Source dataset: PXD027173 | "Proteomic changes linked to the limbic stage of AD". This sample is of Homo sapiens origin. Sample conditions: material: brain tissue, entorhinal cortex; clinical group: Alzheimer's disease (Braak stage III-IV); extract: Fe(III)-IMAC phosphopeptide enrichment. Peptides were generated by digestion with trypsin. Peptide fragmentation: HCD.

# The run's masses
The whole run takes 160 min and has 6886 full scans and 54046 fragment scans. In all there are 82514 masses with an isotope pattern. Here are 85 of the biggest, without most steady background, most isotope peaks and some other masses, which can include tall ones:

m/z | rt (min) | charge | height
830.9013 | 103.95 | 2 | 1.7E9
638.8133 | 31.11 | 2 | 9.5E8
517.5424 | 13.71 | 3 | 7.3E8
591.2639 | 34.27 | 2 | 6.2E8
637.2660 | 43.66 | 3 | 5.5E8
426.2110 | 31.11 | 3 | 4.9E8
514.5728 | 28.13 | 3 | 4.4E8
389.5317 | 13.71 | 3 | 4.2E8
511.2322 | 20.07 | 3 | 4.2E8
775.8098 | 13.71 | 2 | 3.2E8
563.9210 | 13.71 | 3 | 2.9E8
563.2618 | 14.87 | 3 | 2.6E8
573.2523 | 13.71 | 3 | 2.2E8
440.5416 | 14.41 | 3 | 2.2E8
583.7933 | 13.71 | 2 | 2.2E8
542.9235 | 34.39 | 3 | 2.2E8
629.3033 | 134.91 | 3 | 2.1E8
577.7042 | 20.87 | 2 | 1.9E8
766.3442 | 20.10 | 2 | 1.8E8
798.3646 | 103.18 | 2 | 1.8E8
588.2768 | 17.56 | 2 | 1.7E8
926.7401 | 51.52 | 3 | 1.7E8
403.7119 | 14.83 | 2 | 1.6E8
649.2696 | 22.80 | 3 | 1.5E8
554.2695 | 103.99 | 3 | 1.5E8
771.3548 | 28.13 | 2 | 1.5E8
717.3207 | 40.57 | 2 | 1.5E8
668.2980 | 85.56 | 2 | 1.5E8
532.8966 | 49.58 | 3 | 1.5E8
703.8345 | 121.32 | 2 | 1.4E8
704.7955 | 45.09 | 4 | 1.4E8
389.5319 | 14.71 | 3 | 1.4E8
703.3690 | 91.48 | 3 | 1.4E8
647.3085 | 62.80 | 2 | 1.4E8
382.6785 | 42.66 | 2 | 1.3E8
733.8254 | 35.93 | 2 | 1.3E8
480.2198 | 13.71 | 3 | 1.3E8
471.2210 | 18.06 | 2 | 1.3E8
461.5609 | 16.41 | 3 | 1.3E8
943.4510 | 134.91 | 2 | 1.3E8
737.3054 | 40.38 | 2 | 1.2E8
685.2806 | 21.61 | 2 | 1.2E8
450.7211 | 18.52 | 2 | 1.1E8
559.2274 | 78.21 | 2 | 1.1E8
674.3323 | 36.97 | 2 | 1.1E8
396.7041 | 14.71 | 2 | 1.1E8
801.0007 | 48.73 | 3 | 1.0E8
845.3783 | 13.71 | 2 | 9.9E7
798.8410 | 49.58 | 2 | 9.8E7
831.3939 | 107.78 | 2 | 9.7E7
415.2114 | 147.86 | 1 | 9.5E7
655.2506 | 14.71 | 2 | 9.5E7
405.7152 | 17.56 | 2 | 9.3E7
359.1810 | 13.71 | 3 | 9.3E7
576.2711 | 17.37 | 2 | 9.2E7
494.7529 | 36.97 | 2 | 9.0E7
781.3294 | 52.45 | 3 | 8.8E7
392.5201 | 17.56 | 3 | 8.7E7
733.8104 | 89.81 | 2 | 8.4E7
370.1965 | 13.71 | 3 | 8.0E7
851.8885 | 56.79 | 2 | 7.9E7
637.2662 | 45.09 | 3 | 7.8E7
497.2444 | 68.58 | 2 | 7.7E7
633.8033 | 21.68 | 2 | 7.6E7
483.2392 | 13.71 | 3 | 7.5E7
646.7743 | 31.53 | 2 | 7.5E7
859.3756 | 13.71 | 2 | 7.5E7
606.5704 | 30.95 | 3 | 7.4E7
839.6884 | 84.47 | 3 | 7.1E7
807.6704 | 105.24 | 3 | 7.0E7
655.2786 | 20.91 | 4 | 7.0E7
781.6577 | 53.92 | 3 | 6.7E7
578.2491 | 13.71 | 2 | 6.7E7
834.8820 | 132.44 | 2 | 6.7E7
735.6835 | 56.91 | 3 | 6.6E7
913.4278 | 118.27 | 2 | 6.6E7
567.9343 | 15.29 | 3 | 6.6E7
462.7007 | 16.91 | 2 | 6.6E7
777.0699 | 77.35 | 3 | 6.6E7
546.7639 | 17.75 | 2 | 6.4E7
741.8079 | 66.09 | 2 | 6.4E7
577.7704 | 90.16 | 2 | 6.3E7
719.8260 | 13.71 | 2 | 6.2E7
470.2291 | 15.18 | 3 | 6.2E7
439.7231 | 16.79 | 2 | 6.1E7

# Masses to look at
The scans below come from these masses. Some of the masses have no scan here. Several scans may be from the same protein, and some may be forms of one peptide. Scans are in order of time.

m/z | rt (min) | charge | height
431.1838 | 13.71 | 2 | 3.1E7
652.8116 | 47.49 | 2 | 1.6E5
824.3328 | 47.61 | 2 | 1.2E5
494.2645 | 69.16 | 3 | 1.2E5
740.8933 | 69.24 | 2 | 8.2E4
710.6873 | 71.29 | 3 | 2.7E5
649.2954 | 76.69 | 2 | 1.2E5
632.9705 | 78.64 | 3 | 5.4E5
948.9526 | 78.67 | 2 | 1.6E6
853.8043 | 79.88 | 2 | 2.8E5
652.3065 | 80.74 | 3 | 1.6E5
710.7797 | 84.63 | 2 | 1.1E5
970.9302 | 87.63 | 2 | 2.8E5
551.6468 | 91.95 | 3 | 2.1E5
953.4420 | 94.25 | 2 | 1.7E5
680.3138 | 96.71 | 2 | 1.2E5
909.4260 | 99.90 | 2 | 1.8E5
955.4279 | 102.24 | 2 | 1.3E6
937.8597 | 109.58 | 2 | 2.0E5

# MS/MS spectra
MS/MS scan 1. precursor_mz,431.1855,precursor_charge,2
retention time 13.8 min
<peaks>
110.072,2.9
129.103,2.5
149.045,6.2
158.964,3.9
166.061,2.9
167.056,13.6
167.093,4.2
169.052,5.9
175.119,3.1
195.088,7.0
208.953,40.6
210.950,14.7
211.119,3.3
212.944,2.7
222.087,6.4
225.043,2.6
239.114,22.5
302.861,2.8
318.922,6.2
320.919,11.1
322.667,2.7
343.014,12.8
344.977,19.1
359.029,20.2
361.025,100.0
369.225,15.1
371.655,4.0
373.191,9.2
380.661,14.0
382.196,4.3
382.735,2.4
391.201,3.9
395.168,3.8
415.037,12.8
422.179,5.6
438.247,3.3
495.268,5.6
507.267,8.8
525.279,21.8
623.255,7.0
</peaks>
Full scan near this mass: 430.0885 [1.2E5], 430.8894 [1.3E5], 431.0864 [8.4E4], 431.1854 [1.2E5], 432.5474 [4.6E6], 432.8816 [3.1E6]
Assignments:
175.119 y1 +R
369.225 y3 +PP
623.255 y5 +SS[+79.9663]
380.661 y6(2+) +H
239.114 b2 +TH
438.247 y4-98
525.279 y5-98
371.655 y6-18(2+)
395.168 b4-98
211.119 a2
382.196 precursor-98(2+)
422.179 precursor-18(2+)
110.072 Imm-H
Suggested sequence: THSS[+79.9663]PPR, probability 80%; THS[+79.9663]SPPR, probability 20%
The peaks do not settle the modification site.
From: Hepatic and glial cell adhesion molecule (HEPACAM, Q14CZ8)

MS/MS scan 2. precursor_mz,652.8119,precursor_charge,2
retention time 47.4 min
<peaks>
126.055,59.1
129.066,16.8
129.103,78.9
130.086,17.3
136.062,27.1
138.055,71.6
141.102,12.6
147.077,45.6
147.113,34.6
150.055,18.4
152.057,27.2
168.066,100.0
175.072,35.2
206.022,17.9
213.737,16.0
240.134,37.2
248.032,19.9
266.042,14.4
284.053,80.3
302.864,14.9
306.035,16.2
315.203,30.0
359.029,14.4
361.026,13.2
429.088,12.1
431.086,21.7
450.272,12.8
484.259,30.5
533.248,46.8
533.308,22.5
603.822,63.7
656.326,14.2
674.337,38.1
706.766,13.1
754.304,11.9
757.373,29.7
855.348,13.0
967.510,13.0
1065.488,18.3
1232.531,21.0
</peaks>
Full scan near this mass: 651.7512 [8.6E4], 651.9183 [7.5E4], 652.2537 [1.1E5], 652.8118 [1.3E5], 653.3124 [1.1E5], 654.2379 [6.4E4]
Assignments:
147.113 y1 +K
674.337 y6
855.348 y7 +T[+79.9663]
1065.488 y9 +PI
533.248 y9(2+)
240.134 b2 +[-17.0265]-QK
450.272 b4 +PI
129.103 y1-18
130.086 y1-17
656.326 y6-18
757.373 y7-98
967.510 y9-98
484.259 y9-98(2+)
533.308 b5-98
603.822 precursor-98(2+)
Suggested sequence: [-17.0265]-QKPIT[+79.9663]PETAEK, probability 85%; [-17.0265]-QKPITPET[+79.9663]AEK, probability 5%
The peaks do not settle the modification site.
From: Cell division control protein 42 homolog (CDC42, P60953)

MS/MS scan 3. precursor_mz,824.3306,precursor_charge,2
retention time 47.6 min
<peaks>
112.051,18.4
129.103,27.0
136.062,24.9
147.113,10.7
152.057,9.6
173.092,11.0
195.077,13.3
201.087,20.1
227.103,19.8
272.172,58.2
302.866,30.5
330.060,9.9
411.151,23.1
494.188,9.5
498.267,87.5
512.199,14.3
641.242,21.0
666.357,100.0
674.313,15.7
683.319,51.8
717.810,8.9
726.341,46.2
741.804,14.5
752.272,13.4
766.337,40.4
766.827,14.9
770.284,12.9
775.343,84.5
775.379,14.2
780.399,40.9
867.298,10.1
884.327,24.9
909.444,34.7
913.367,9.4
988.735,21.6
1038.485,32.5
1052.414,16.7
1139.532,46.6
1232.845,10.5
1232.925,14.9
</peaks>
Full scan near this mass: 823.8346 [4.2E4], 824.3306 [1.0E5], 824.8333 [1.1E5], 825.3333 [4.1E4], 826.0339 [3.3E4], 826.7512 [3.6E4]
Assignments:
272.172 y2 +PR
498.267 y4 +PE
666.357 y6 +PA
780.399 y7 +N
909.444 y8 +E
1038.485 y9 +E
1139.532 y10 +T
683.319 y12(2+) +PE
674.313 y12-18(2+)
411.151 b4-98
512.199 b5-98
641.242 b6-98
770.284 b7-98
884.327 b8-98
1052.414 b10-98
775.343 precursor-98(2+)
227.103 int. PE
Suggested sequence: DS[+79.9663]PETEENPAPEPR, probability 99%
From: Hepatic and glial cell adhesion molecule (HEPACAM, Q14CZ8)

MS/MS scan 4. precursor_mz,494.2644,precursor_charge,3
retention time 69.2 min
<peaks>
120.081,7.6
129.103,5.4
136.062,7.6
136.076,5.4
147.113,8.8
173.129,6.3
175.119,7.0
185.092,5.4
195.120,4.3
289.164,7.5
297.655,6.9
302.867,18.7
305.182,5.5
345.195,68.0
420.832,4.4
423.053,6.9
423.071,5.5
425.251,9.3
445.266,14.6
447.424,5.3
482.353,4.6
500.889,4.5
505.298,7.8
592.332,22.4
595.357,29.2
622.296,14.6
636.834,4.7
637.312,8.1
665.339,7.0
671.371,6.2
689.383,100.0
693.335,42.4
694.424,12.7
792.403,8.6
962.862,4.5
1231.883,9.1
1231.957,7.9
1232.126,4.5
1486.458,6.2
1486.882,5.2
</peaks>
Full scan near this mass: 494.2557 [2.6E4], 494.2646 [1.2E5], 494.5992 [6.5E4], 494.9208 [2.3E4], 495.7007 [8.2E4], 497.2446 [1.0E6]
Assignments:
147.113 y1 +K
305.182 y3 +SA
505.298 y5 +TV
592.332 y6 +S
689.383 y7 +P
345.195 y7(2+)
622.296 b5
693.335 b6 +A
792.403 b7 +V
129.103 y1-18
671.371 y7-18
425.251 b4-98
595.357 b6-98
694.424 b7-98
665.339 a6
185.092 int. PS
Suggested sequence: KNS[+79.9663]LVAVPSTVSAK, probability 99%
From: Isoform 4 of Serine/threonine-protein phosphatase 2A 56 kDa regulatory subunit gamma isoform (PPP2R5C, Q13362-4)

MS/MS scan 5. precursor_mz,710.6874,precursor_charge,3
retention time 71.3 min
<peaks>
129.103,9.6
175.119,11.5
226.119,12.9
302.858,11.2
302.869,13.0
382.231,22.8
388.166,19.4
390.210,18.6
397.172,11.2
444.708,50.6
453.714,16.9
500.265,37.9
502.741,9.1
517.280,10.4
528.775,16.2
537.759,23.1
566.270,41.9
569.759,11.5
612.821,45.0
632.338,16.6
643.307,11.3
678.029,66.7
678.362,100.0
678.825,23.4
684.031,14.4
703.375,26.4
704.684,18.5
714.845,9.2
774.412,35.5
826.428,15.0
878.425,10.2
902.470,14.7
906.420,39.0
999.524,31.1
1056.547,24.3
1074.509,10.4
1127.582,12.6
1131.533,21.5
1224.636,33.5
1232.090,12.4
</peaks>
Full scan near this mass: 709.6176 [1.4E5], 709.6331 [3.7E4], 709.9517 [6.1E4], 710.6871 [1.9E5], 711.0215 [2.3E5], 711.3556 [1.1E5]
Assignments:
175.119 y1 +R
390.210 y4 +GGT
632.338 y6 +LE
703.375 y7 +A
774.412 y8 +A
902.470 y10 +GA
999.524 y11 +P
500.265 y11(2+)
1056.547 y12 +G
528.775 y12(2+)
1127.582 y13 +A
1224.636 y14 +P
612.821 y14(2+)
397.172 b6(2+)
906.420 b7 +L
453.714 b7(2+)
1074.509 b9 +PA
537.759 b9(2+)
1131.533 b10 +G
566.270 b10(2+)
643.307 b12(2+) +PG
678.825 b13(2+) +A
382.231 b3-98
388.166 b6-18(2+)
444.708 b7-18(2+)
517.280 b10-98(2+)
878.425 a7
678.029 precursor-98(3+)
704.684 precursor-18(3+)
226.119 int. PAG
678.362 precursor-98(3+) M+1
Suggested sequence: RRS[+79.9663]PESLPAGPGAAALEGGTR, probability 95%
From: Cystin-1 (CYS1, Q717R9)

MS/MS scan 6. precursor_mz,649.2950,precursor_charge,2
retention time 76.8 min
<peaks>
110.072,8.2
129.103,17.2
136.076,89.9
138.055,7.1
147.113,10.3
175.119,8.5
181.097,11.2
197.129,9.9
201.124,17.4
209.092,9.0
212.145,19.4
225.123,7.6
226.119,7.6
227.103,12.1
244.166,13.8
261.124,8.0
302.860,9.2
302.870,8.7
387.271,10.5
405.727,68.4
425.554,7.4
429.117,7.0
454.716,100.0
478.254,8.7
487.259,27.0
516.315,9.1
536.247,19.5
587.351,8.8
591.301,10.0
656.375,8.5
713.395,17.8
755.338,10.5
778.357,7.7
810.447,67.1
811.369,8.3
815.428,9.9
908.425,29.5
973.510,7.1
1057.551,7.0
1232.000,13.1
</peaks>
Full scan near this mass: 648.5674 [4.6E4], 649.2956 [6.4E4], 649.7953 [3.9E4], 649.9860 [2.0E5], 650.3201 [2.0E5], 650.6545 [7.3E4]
Assignments:
175.119 y1 +R
387.271 y3 +VI
516.315 y4 +E
587.351 y5 +A
811.369 y7 +GS[+79.9663]
908.425 y8 +P
454.716 y8(2+)
536.247 y9(2+) +Y
227.103 b2 +EP
656.375 y6-98
713.395 y7-98
810.447 y8-98
405.727 y8-98(2+)
973.510 y9-98
487.259 y9-98(2+)
209.092 b2-18
261.124 int. PY
136.076 Imm-Y
Suggested sequence: EPYPGS[+79.9663]AEVIR, probability 99%
From: Neurexin-1 (NRXN1, Q9ULB1)

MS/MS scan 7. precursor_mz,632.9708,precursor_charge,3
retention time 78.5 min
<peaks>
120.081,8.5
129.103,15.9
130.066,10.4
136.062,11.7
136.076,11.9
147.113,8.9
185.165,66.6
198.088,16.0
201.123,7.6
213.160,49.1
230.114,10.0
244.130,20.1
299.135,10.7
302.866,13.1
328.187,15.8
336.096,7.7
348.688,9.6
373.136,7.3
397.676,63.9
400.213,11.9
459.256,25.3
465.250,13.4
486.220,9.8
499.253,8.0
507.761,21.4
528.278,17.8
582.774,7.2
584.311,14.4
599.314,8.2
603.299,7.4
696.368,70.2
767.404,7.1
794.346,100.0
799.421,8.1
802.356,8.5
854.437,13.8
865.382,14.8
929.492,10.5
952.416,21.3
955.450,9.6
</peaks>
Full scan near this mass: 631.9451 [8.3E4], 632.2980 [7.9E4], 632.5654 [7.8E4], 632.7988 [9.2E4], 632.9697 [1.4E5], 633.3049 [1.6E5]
Assignments:
147.113 y1 +K
459.256 y4 +PTN
794.346 y7 +PAS[+79.9663]
397.676 y7(2+)
865.382 y8 +A
952.416 y9 +S
213.160 b2 +VL
328.187 b3 +D
603.299 b6 +TSS
129.103 y1-18
244.130 y2-17
528.278 y5-98
599.314 y6-98
696.368 y7-98
348.688 y7-98(2+)
767.404 y8-98
854.437 y9-98
799.421 b8-18
185.165 a2
201.123 int. SL
230.114 int. TQ
336.096 int. PAS[+79.9663]
Suggested sequence: VLDTSSLTQSAPAS[+79.9663]PTNK, probability 99%
From: Regulatory-associated protein of mTOR (RPTOR, Q8N122)

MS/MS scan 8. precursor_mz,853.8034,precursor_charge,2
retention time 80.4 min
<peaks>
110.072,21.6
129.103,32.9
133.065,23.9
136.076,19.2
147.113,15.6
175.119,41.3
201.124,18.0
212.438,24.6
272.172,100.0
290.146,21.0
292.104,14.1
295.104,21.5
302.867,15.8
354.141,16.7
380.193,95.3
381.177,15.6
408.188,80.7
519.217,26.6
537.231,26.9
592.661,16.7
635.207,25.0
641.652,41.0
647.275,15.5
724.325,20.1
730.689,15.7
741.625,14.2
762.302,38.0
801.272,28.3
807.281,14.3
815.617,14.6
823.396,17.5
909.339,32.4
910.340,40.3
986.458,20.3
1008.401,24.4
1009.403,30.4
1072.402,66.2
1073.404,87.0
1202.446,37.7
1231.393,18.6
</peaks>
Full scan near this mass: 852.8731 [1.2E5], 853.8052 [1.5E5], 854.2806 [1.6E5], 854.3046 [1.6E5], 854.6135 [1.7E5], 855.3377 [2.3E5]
Assignments:
175.119 y1 +R
290.146 y2 +D
519.217 y4 +ND
647.275 y5 +Q
762.302 y6 +D
909.339 y7 +M[+15.9949]
1072.402 y8 +Y
635.207 b5
1008.401 y8-64
295.104 b3-98
408.188 b4-98
537.231 b5-98
136.076 Imm-Y
1009.403 y8-64 M+1
1073.404 y8 M+1
Suggested sequence: [-17.0265]-QNS[+79.9663]LEYM[+15.9949]DQNDDR, probability 99%
From: Hepatic and glial cell adhesion molecule (HEPACAM, Q14CZ8)

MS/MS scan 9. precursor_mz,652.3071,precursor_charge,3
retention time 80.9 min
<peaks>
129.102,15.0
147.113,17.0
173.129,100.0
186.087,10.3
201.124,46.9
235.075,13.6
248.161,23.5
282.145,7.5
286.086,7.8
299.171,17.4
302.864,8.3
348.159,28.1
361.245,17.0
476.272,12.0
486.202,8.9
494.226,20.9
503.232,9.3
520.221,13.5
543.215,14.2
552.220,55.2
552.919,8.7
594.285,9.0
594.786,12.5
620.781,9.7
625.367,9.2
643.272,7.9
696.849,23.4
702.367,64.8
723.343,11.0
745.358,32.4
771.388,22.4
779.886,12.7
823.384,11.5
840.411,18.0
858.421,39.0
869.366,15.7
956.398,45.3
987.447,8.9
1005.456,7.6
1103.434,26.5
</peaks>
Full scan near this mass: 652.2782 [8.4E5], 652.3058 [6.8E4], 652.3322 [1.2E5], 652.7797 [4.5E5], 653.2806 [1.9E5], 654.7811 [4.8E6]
Assignments:
147.113 y1 +K
696.849 y14(2+)
552.919 y16(3+) +PS[+79.9663]
186.087 b2 +QG
299.171 b3 +L
129.102 y1-18
779.886 y16-98(2+)
282.145 b3-17
Suggested sequence: QGLPS[+79.9663]PPGTPHSPSYAGPK, probability 55%; another sequence or form, probability 45%
From: Palmitoyltransferase ZDHHC8 (ZDHHC8, Q9ULC8), if the peptide is right

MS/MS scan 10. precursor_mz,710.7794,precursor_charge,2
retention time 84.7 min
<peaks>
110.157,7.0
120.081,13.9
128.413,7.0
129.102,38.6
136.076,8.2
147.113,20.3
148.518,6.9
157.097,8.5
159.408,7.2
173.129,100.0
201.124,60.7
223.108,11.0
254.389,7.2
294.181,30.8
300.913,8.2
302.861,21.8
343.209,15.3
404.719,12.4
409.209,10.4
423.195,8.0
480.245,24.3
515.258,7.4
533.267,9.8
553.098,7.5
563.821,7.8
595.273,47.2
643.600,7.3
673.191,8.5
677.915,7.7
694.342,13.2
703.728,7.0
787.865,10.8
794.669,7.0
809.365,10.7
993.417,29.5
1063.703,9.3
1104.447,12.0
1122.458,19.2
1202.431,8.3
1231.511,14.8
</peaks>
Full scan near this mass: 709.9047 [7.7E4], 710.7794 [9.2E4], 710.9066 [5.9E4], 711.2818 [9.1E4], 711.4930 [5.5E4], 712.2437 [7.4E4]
Assignments:
147.113 y1 +K
294.181 y2 +F
409.209 y3 +D
480.245 y4 +A
595.273 y5 +D
694.342 y6 +V
809.365 y7 +D
201.124 b2 +SL
129.102 y1-18
993.417 y9-98
1122.458 y10-98
1202.431 y10-18
173.129 a2
120.081 Imm-F
Suggested sequence: SLEDS[+79.9663]DVDADFK, probability 99%
From: Importin subunit alpha-4 (KPNA3, O00505)

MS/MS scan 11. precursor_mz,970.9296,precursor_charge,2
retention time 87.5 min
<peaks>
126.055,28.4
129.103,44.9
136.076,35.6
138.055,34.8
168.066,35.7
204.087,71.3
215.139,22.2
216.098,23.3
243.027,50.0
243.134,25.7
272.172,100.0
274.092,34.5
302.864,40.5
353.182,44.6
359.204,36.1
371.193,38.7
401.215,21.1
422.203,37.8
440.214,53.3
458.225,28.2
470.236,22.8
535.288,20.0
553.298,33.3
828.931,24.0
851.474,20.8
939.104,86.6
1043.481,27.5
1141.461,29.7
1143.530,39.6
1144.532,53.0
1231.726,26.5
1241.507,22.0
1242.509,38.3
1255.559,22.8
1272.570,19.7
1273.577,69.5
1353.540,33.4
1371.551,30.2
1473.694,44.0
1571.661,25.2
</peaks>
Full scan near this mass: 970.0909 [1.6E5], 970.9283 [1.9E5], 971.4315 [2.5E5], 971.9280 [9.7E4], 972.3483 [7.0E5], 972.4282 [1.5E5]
Assignments:
272.172 y2 +PR
401.215 y3 +E
1241.507 y10
243.134 b2 +EI
371.193 b3 +Q
458.225 b4 +S
470.236 y4-98
1143.530 y10-98
1272.570 y11-98
353.182 b3-18
440.214 b4-18
553.298 b5-18
215.139 a2
1144.532 y10-98 M+1
Suggested sequence: EIQSLETSEDQLS[+79.9663]EPR, probability 90%
From: Transmembrane protein 108 (TMEM108, Q6UXF1)

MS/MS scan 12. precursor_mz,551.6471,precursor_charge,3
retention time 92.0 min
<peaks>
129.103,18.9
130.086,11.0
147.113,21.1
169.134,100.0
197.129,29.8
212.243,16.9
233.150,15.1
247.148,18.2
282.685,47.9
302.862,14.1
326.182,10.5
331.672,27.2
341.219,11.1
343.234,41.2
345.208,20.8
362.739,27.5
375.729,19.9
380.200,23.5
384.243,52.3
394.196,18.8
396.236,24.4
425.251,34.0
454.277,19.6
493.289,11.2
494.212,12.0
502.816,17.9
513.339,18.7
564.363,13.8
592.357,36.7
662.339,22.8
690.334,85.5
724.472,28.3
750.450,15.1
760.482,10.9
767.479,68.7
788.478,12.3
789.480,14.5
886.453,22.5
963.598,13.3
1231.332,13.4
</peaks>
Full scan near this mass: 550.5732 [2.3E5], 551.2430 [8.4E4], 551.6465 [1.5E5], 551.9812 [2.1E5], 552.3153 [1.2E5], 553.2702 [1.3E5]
Assignments:
147.113 y1 +K
343.234 y3 +PV
513.339 y5 +AV
494.212 b4
690.334 b6 +PV
394.196 b7(2+) +P
886.453 b8 +V
129.103 y1-18
130.086 y1-17
396.236 b4-98
493.289 b5-98
247.148 b5-98(2+)
592.357 b6-98
345.208 b7-98(2+)
788.478 b8-98
662.339 a6
789.480 b8-98 M+1
Suggested sequence: GRLS[+79.9663]PVPVPRAVPVK isolated at M+1, probability 90%
From: RNA-binding protein Raly (RALY, Q9UKM9)

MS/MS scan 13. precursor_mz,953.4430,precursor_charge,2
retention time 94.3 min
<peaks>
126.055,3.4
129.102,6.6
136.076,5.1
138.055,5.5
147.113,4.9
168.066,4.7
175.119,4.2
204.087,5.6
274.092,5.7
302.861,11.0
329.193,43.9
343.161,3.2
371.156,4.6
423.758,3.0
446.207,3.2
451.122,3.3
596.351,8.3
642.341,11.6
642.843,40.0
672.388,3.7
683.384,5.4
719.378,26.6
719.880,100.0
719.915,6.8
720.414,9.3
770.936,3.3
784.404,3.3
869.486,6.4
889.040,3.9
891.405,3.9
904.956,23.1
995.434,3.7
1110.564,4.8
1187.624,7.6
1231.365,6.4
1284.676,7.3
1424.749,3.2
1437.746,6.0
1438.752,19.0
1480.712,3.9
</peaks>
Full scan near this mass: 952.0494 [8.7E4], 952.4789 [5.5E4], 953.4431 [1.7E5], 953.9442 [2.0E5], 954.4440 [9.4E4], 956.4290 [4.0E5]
Assignments:
175.119 y1 +R
329.193 y3 +PG
596.351 y6 +PAV
683.384 y7 +S
869.486 y9 +SV
642.341 y13(2+)
1437.746 y15 +PG
719.378 y15(2+)
371.156 b4-98
451.122 b4-18
136.076 Imm-Y
Suggested sequence: S[+79.9663]ATEPGPPGYSVSPAVPGR, probability 70%; SAT[+79.9663]EPGPPGYSVSPAVPGR, probability 20%
The peaks do not settle the modification site.
From: Hepatic and glial cell adhesion molecule (HEPACAM, Q14CZ8)

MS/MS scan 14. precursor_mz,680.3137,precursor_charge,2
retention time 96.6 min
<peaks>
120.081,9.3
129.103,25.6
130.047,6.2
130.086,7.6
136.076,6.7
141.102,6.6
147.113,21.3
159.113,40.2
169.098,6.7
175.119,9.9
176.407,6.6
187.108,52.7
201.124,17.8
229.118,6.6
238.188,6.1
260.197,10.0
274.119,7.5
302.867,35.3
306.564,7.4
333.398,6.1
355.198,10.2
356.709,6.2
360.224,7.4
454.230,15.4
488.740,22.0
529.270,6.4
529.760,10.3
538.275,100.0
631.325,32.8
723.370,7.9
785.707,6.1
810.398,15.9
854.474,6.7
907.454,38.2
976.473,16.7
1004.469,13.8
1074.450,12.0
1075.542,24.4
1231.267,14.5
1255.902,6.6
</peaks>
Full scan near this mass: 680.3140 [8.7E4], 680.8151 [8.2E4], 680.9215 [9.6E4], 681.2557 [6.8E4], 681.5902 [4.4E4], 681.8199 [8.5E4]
Assignments:
147.113 y1 +K
360.224 y3 +NV
723.370 y6 +SFE
810.398 y7 +S
907.454 y8 +P
454.230 y8(2+)
1074.450 y9 +S[+79.9663]
187.108 b2 +SV
129.103 y1-18
130.086 y1-17
976.473 y9-98
488.740 y9-98(2+)
1075.542 y10-98
538.275 y10-98(2+)
169.098 b2-18
355.198 b4-98
159.113 a2
631.325 precursor-98(2+)
120.081 Imm-F
Suggested sequence: SVVS[+79.9663]PSSFENVK, probability 99%
From: Cell division control protein 42 homolog (CDC42, P60953)

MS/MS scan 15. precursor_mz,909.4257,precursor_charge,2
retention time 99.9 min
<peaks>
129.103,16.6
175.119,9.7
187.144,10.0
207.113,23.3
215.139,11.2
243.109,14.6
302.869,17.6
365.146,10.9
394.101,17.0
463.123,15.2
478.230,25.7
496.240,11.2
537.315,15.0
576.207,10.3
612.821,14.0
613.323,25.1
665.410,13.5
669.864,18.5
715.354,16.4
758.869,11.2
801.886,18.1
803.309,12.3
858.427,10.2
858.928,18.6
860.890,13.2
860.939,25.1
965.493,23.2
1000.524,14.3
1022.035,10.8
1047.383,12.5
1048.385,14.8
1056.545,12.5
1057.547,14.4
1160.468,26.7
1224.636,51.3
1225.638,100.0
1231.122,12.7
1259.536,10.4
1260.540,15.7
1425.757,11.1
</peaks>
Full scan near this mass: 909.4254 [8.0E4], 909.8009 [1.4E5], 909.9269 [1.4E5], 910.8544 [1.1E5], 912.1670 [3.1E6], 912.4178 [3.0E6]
Against scan 5, this peptide measures about 312.20 Da lighter. Shared peaks include that scan's y1, y12, y14 and y14(2+).
Assignments:
175.119 y1 +R
1056.545 y12
1224.636 y14 +PA
612.821 y14(2+)
394.101 b3 +S[+79.9663]PE
463.123 b4-18
496.240 b5-98
576.207 b5-18
1057.547 y12 M+1
Suggested sequence: S[+79.9663]PESLPAGPGAAALEGGTR, probability 60%; another sequence or form, probability 40%
From: Cystin-1 (CYS1, Q717R9), if the peptide is right

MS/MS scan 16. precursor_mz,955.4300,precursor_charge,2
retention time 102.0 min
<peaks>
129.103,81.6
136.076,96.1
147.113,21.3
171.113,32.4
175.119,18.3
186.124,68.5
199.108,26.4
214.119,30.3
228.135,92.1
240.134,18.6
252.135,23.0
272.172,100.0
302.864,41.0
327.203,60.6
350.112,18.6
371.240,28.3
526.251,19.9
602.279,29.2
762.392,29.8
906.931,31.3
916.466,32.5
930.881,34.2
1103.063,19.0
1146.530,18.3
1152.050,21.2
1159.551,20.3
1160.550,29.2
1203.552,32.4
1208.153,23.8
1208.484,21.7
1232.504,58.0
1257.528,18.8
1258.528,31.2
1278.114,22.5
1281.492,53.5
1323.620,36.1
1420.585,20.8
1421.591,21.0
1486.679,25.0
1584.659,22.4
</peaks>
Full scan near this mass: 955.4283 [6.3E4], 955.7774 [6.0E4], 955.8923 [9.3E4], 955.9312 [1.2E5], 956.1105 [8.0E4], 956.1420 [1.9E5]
Assignments:
175.119 y1 +R
272.172 y2 +P
371.240 y3 +V
762.392 y7
1257.528 y11
1420.585 y12 +Y
228.135 b2 +IN
327.203 b3 +V
916.466 y9-98
1159.551 y11-98
136.076 Imm-Y
1160.550 y11-98 M+1
1421.591 y12 M+1
Suggested sequence: INVYYNEAT[+79.9663]GGNYVPR, probability 99%
From: Tubulin beta-4A chain (TUBB4A, P04350)

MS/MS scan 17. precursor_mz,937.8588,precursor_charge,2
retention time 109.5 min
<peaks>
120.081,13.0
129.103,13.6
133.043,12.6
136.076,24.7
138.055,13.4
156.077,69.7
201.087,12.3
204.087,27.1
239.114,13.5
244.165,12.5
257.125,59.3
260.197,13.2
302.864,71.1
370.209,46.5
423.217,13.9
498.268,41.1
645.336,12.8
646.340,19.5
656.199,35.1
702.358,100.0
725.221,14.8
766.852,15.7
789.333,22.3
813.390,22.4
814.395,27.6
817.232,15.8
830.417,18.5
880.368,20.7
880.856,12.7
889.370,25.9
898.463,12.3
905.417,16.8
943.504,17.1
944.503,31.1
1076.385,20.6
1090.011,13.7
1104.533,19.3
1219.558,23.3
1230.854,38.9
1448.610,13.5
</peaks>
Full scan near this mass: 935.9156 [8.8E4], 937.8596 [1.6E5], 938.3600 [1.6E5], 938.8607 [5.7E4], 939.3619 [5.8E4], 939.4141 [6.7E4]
Assignments:
156.077 y1 +H
257.125 y2 +T
370.209 y3 +L
498.268 y4 +Q
645.336 y5 +F
702.358 y6 +G
830.417 y7 +Q
943.504 y8 +L
201.087 b2 +EA
239.114 y2-18
813.390 y7-17
120.081 Imm-F
133.043 Imm-C(cam)
Suggested sequence: EAES[+79.9663]C[+57.0215]DC[+57.0215]LQGFQLTH, probability 99%
From: Tubulin beta-4A chain (TUBB4A, P04350) (or a close relative)

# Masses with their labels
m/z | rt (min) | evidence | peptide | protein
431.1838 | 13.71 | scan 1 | THSS[+79.9663]PPR (site uncertain) | HEPACAM
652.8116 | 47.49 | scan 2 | [-17.0265]-QKPIT[+79.9663]PETAEK (site uncertain) | CDC42
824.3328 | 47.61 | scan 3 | DS[+79.9663]PETEENPAPEPR | HEPACAM
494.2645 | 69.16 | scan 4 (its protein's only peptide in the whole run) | KNS[+79.9663]LVAVPSTVSAK | PPP2R5C (rests on one peptide)
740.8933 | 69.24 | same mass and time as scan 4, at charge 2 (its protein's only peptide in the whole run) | KNS[+79.9663]LVAVPSTVSAK | PPP2R5C (rests on one peptide)
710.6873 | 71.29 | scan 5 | RRS[+79.9663]PESLPAGPGAAALEGGTR | CYS1
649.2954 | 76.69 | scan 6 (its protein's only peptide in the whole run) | EPYPGS[+79.9663]AEVIR | NRXN1 (rests on one peptide)
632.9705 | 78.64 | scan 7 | VLDTSSLTQSAPAS[+79.9663]PTNK | RPTOR
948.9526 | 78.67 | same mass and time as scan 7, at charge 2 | VLDTSSLTQSAPAS[+79.9663]PTNK | RPTOR
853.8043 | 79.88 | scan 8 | [-17.0265]-QNS[+79.9663]LEYM[+15.9949]DQNDDR | HEPACAM
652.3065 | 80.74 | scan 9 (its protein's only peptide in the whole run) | QGLPS[+79.9663]PPGTPHSPSYAGPK (uncertain) | ZDHHC8, if the peptide is right (rests on one peptide)
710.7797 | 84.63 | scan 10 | SLEDS[+79.9663]DVDADFK | KPNA3
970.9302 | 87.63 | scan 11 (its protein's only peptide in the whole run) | EIQSLETSEDQLS[+79.9663]EPR | TMEM108 (rests on one peptide)
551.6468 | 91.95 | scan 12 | GRLS[+79.9663]PVPVPRAVPVK isolated at M+1 | RALY
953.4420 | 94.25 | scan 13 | S[+79.9663]ATEPGPPGYSVSPAVPGR (site uncertain) | HEPACAM
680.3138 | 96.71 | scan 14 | SVVS[+79.9663]PSSFENVK | CDC42
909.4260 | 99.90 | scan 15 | S[+79.9663]PESLPAGPGAAALEGGTR (uncertain) | CYS1, if the peptide is right
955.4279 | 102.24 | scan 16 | INVYYNEAT[+79.9663]GGNYVPR | TUBB4A
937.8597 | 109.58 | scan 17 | EAES[+79.9663]C[+57.0215]DC[+57.0215]LQGFQLTH | TUBB4A (or a close relative)

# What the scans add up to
- Scans 1, 3, 8 and 13: 4 peptides of Hepatic and glial cell adhesion molecule (HEPACAM, Q14CZ8). These scans cover residues 276-288, 317-349 and 374-380 of its 416 residues.
- Scans 2 and 14: 2 peptides of Cell division control protein 42 homolog (CDC42, P60953). These scans cover residues 83-94 and 134-144 of its 191 residues.
- Scans 16 and 17: 2 peptides of Tubulin beta-4A chain (TUBB4A, P04350). These scans cover residues 47-62 and 123-137 of its 444 residues. 1 of the peptides could also come from a close relative.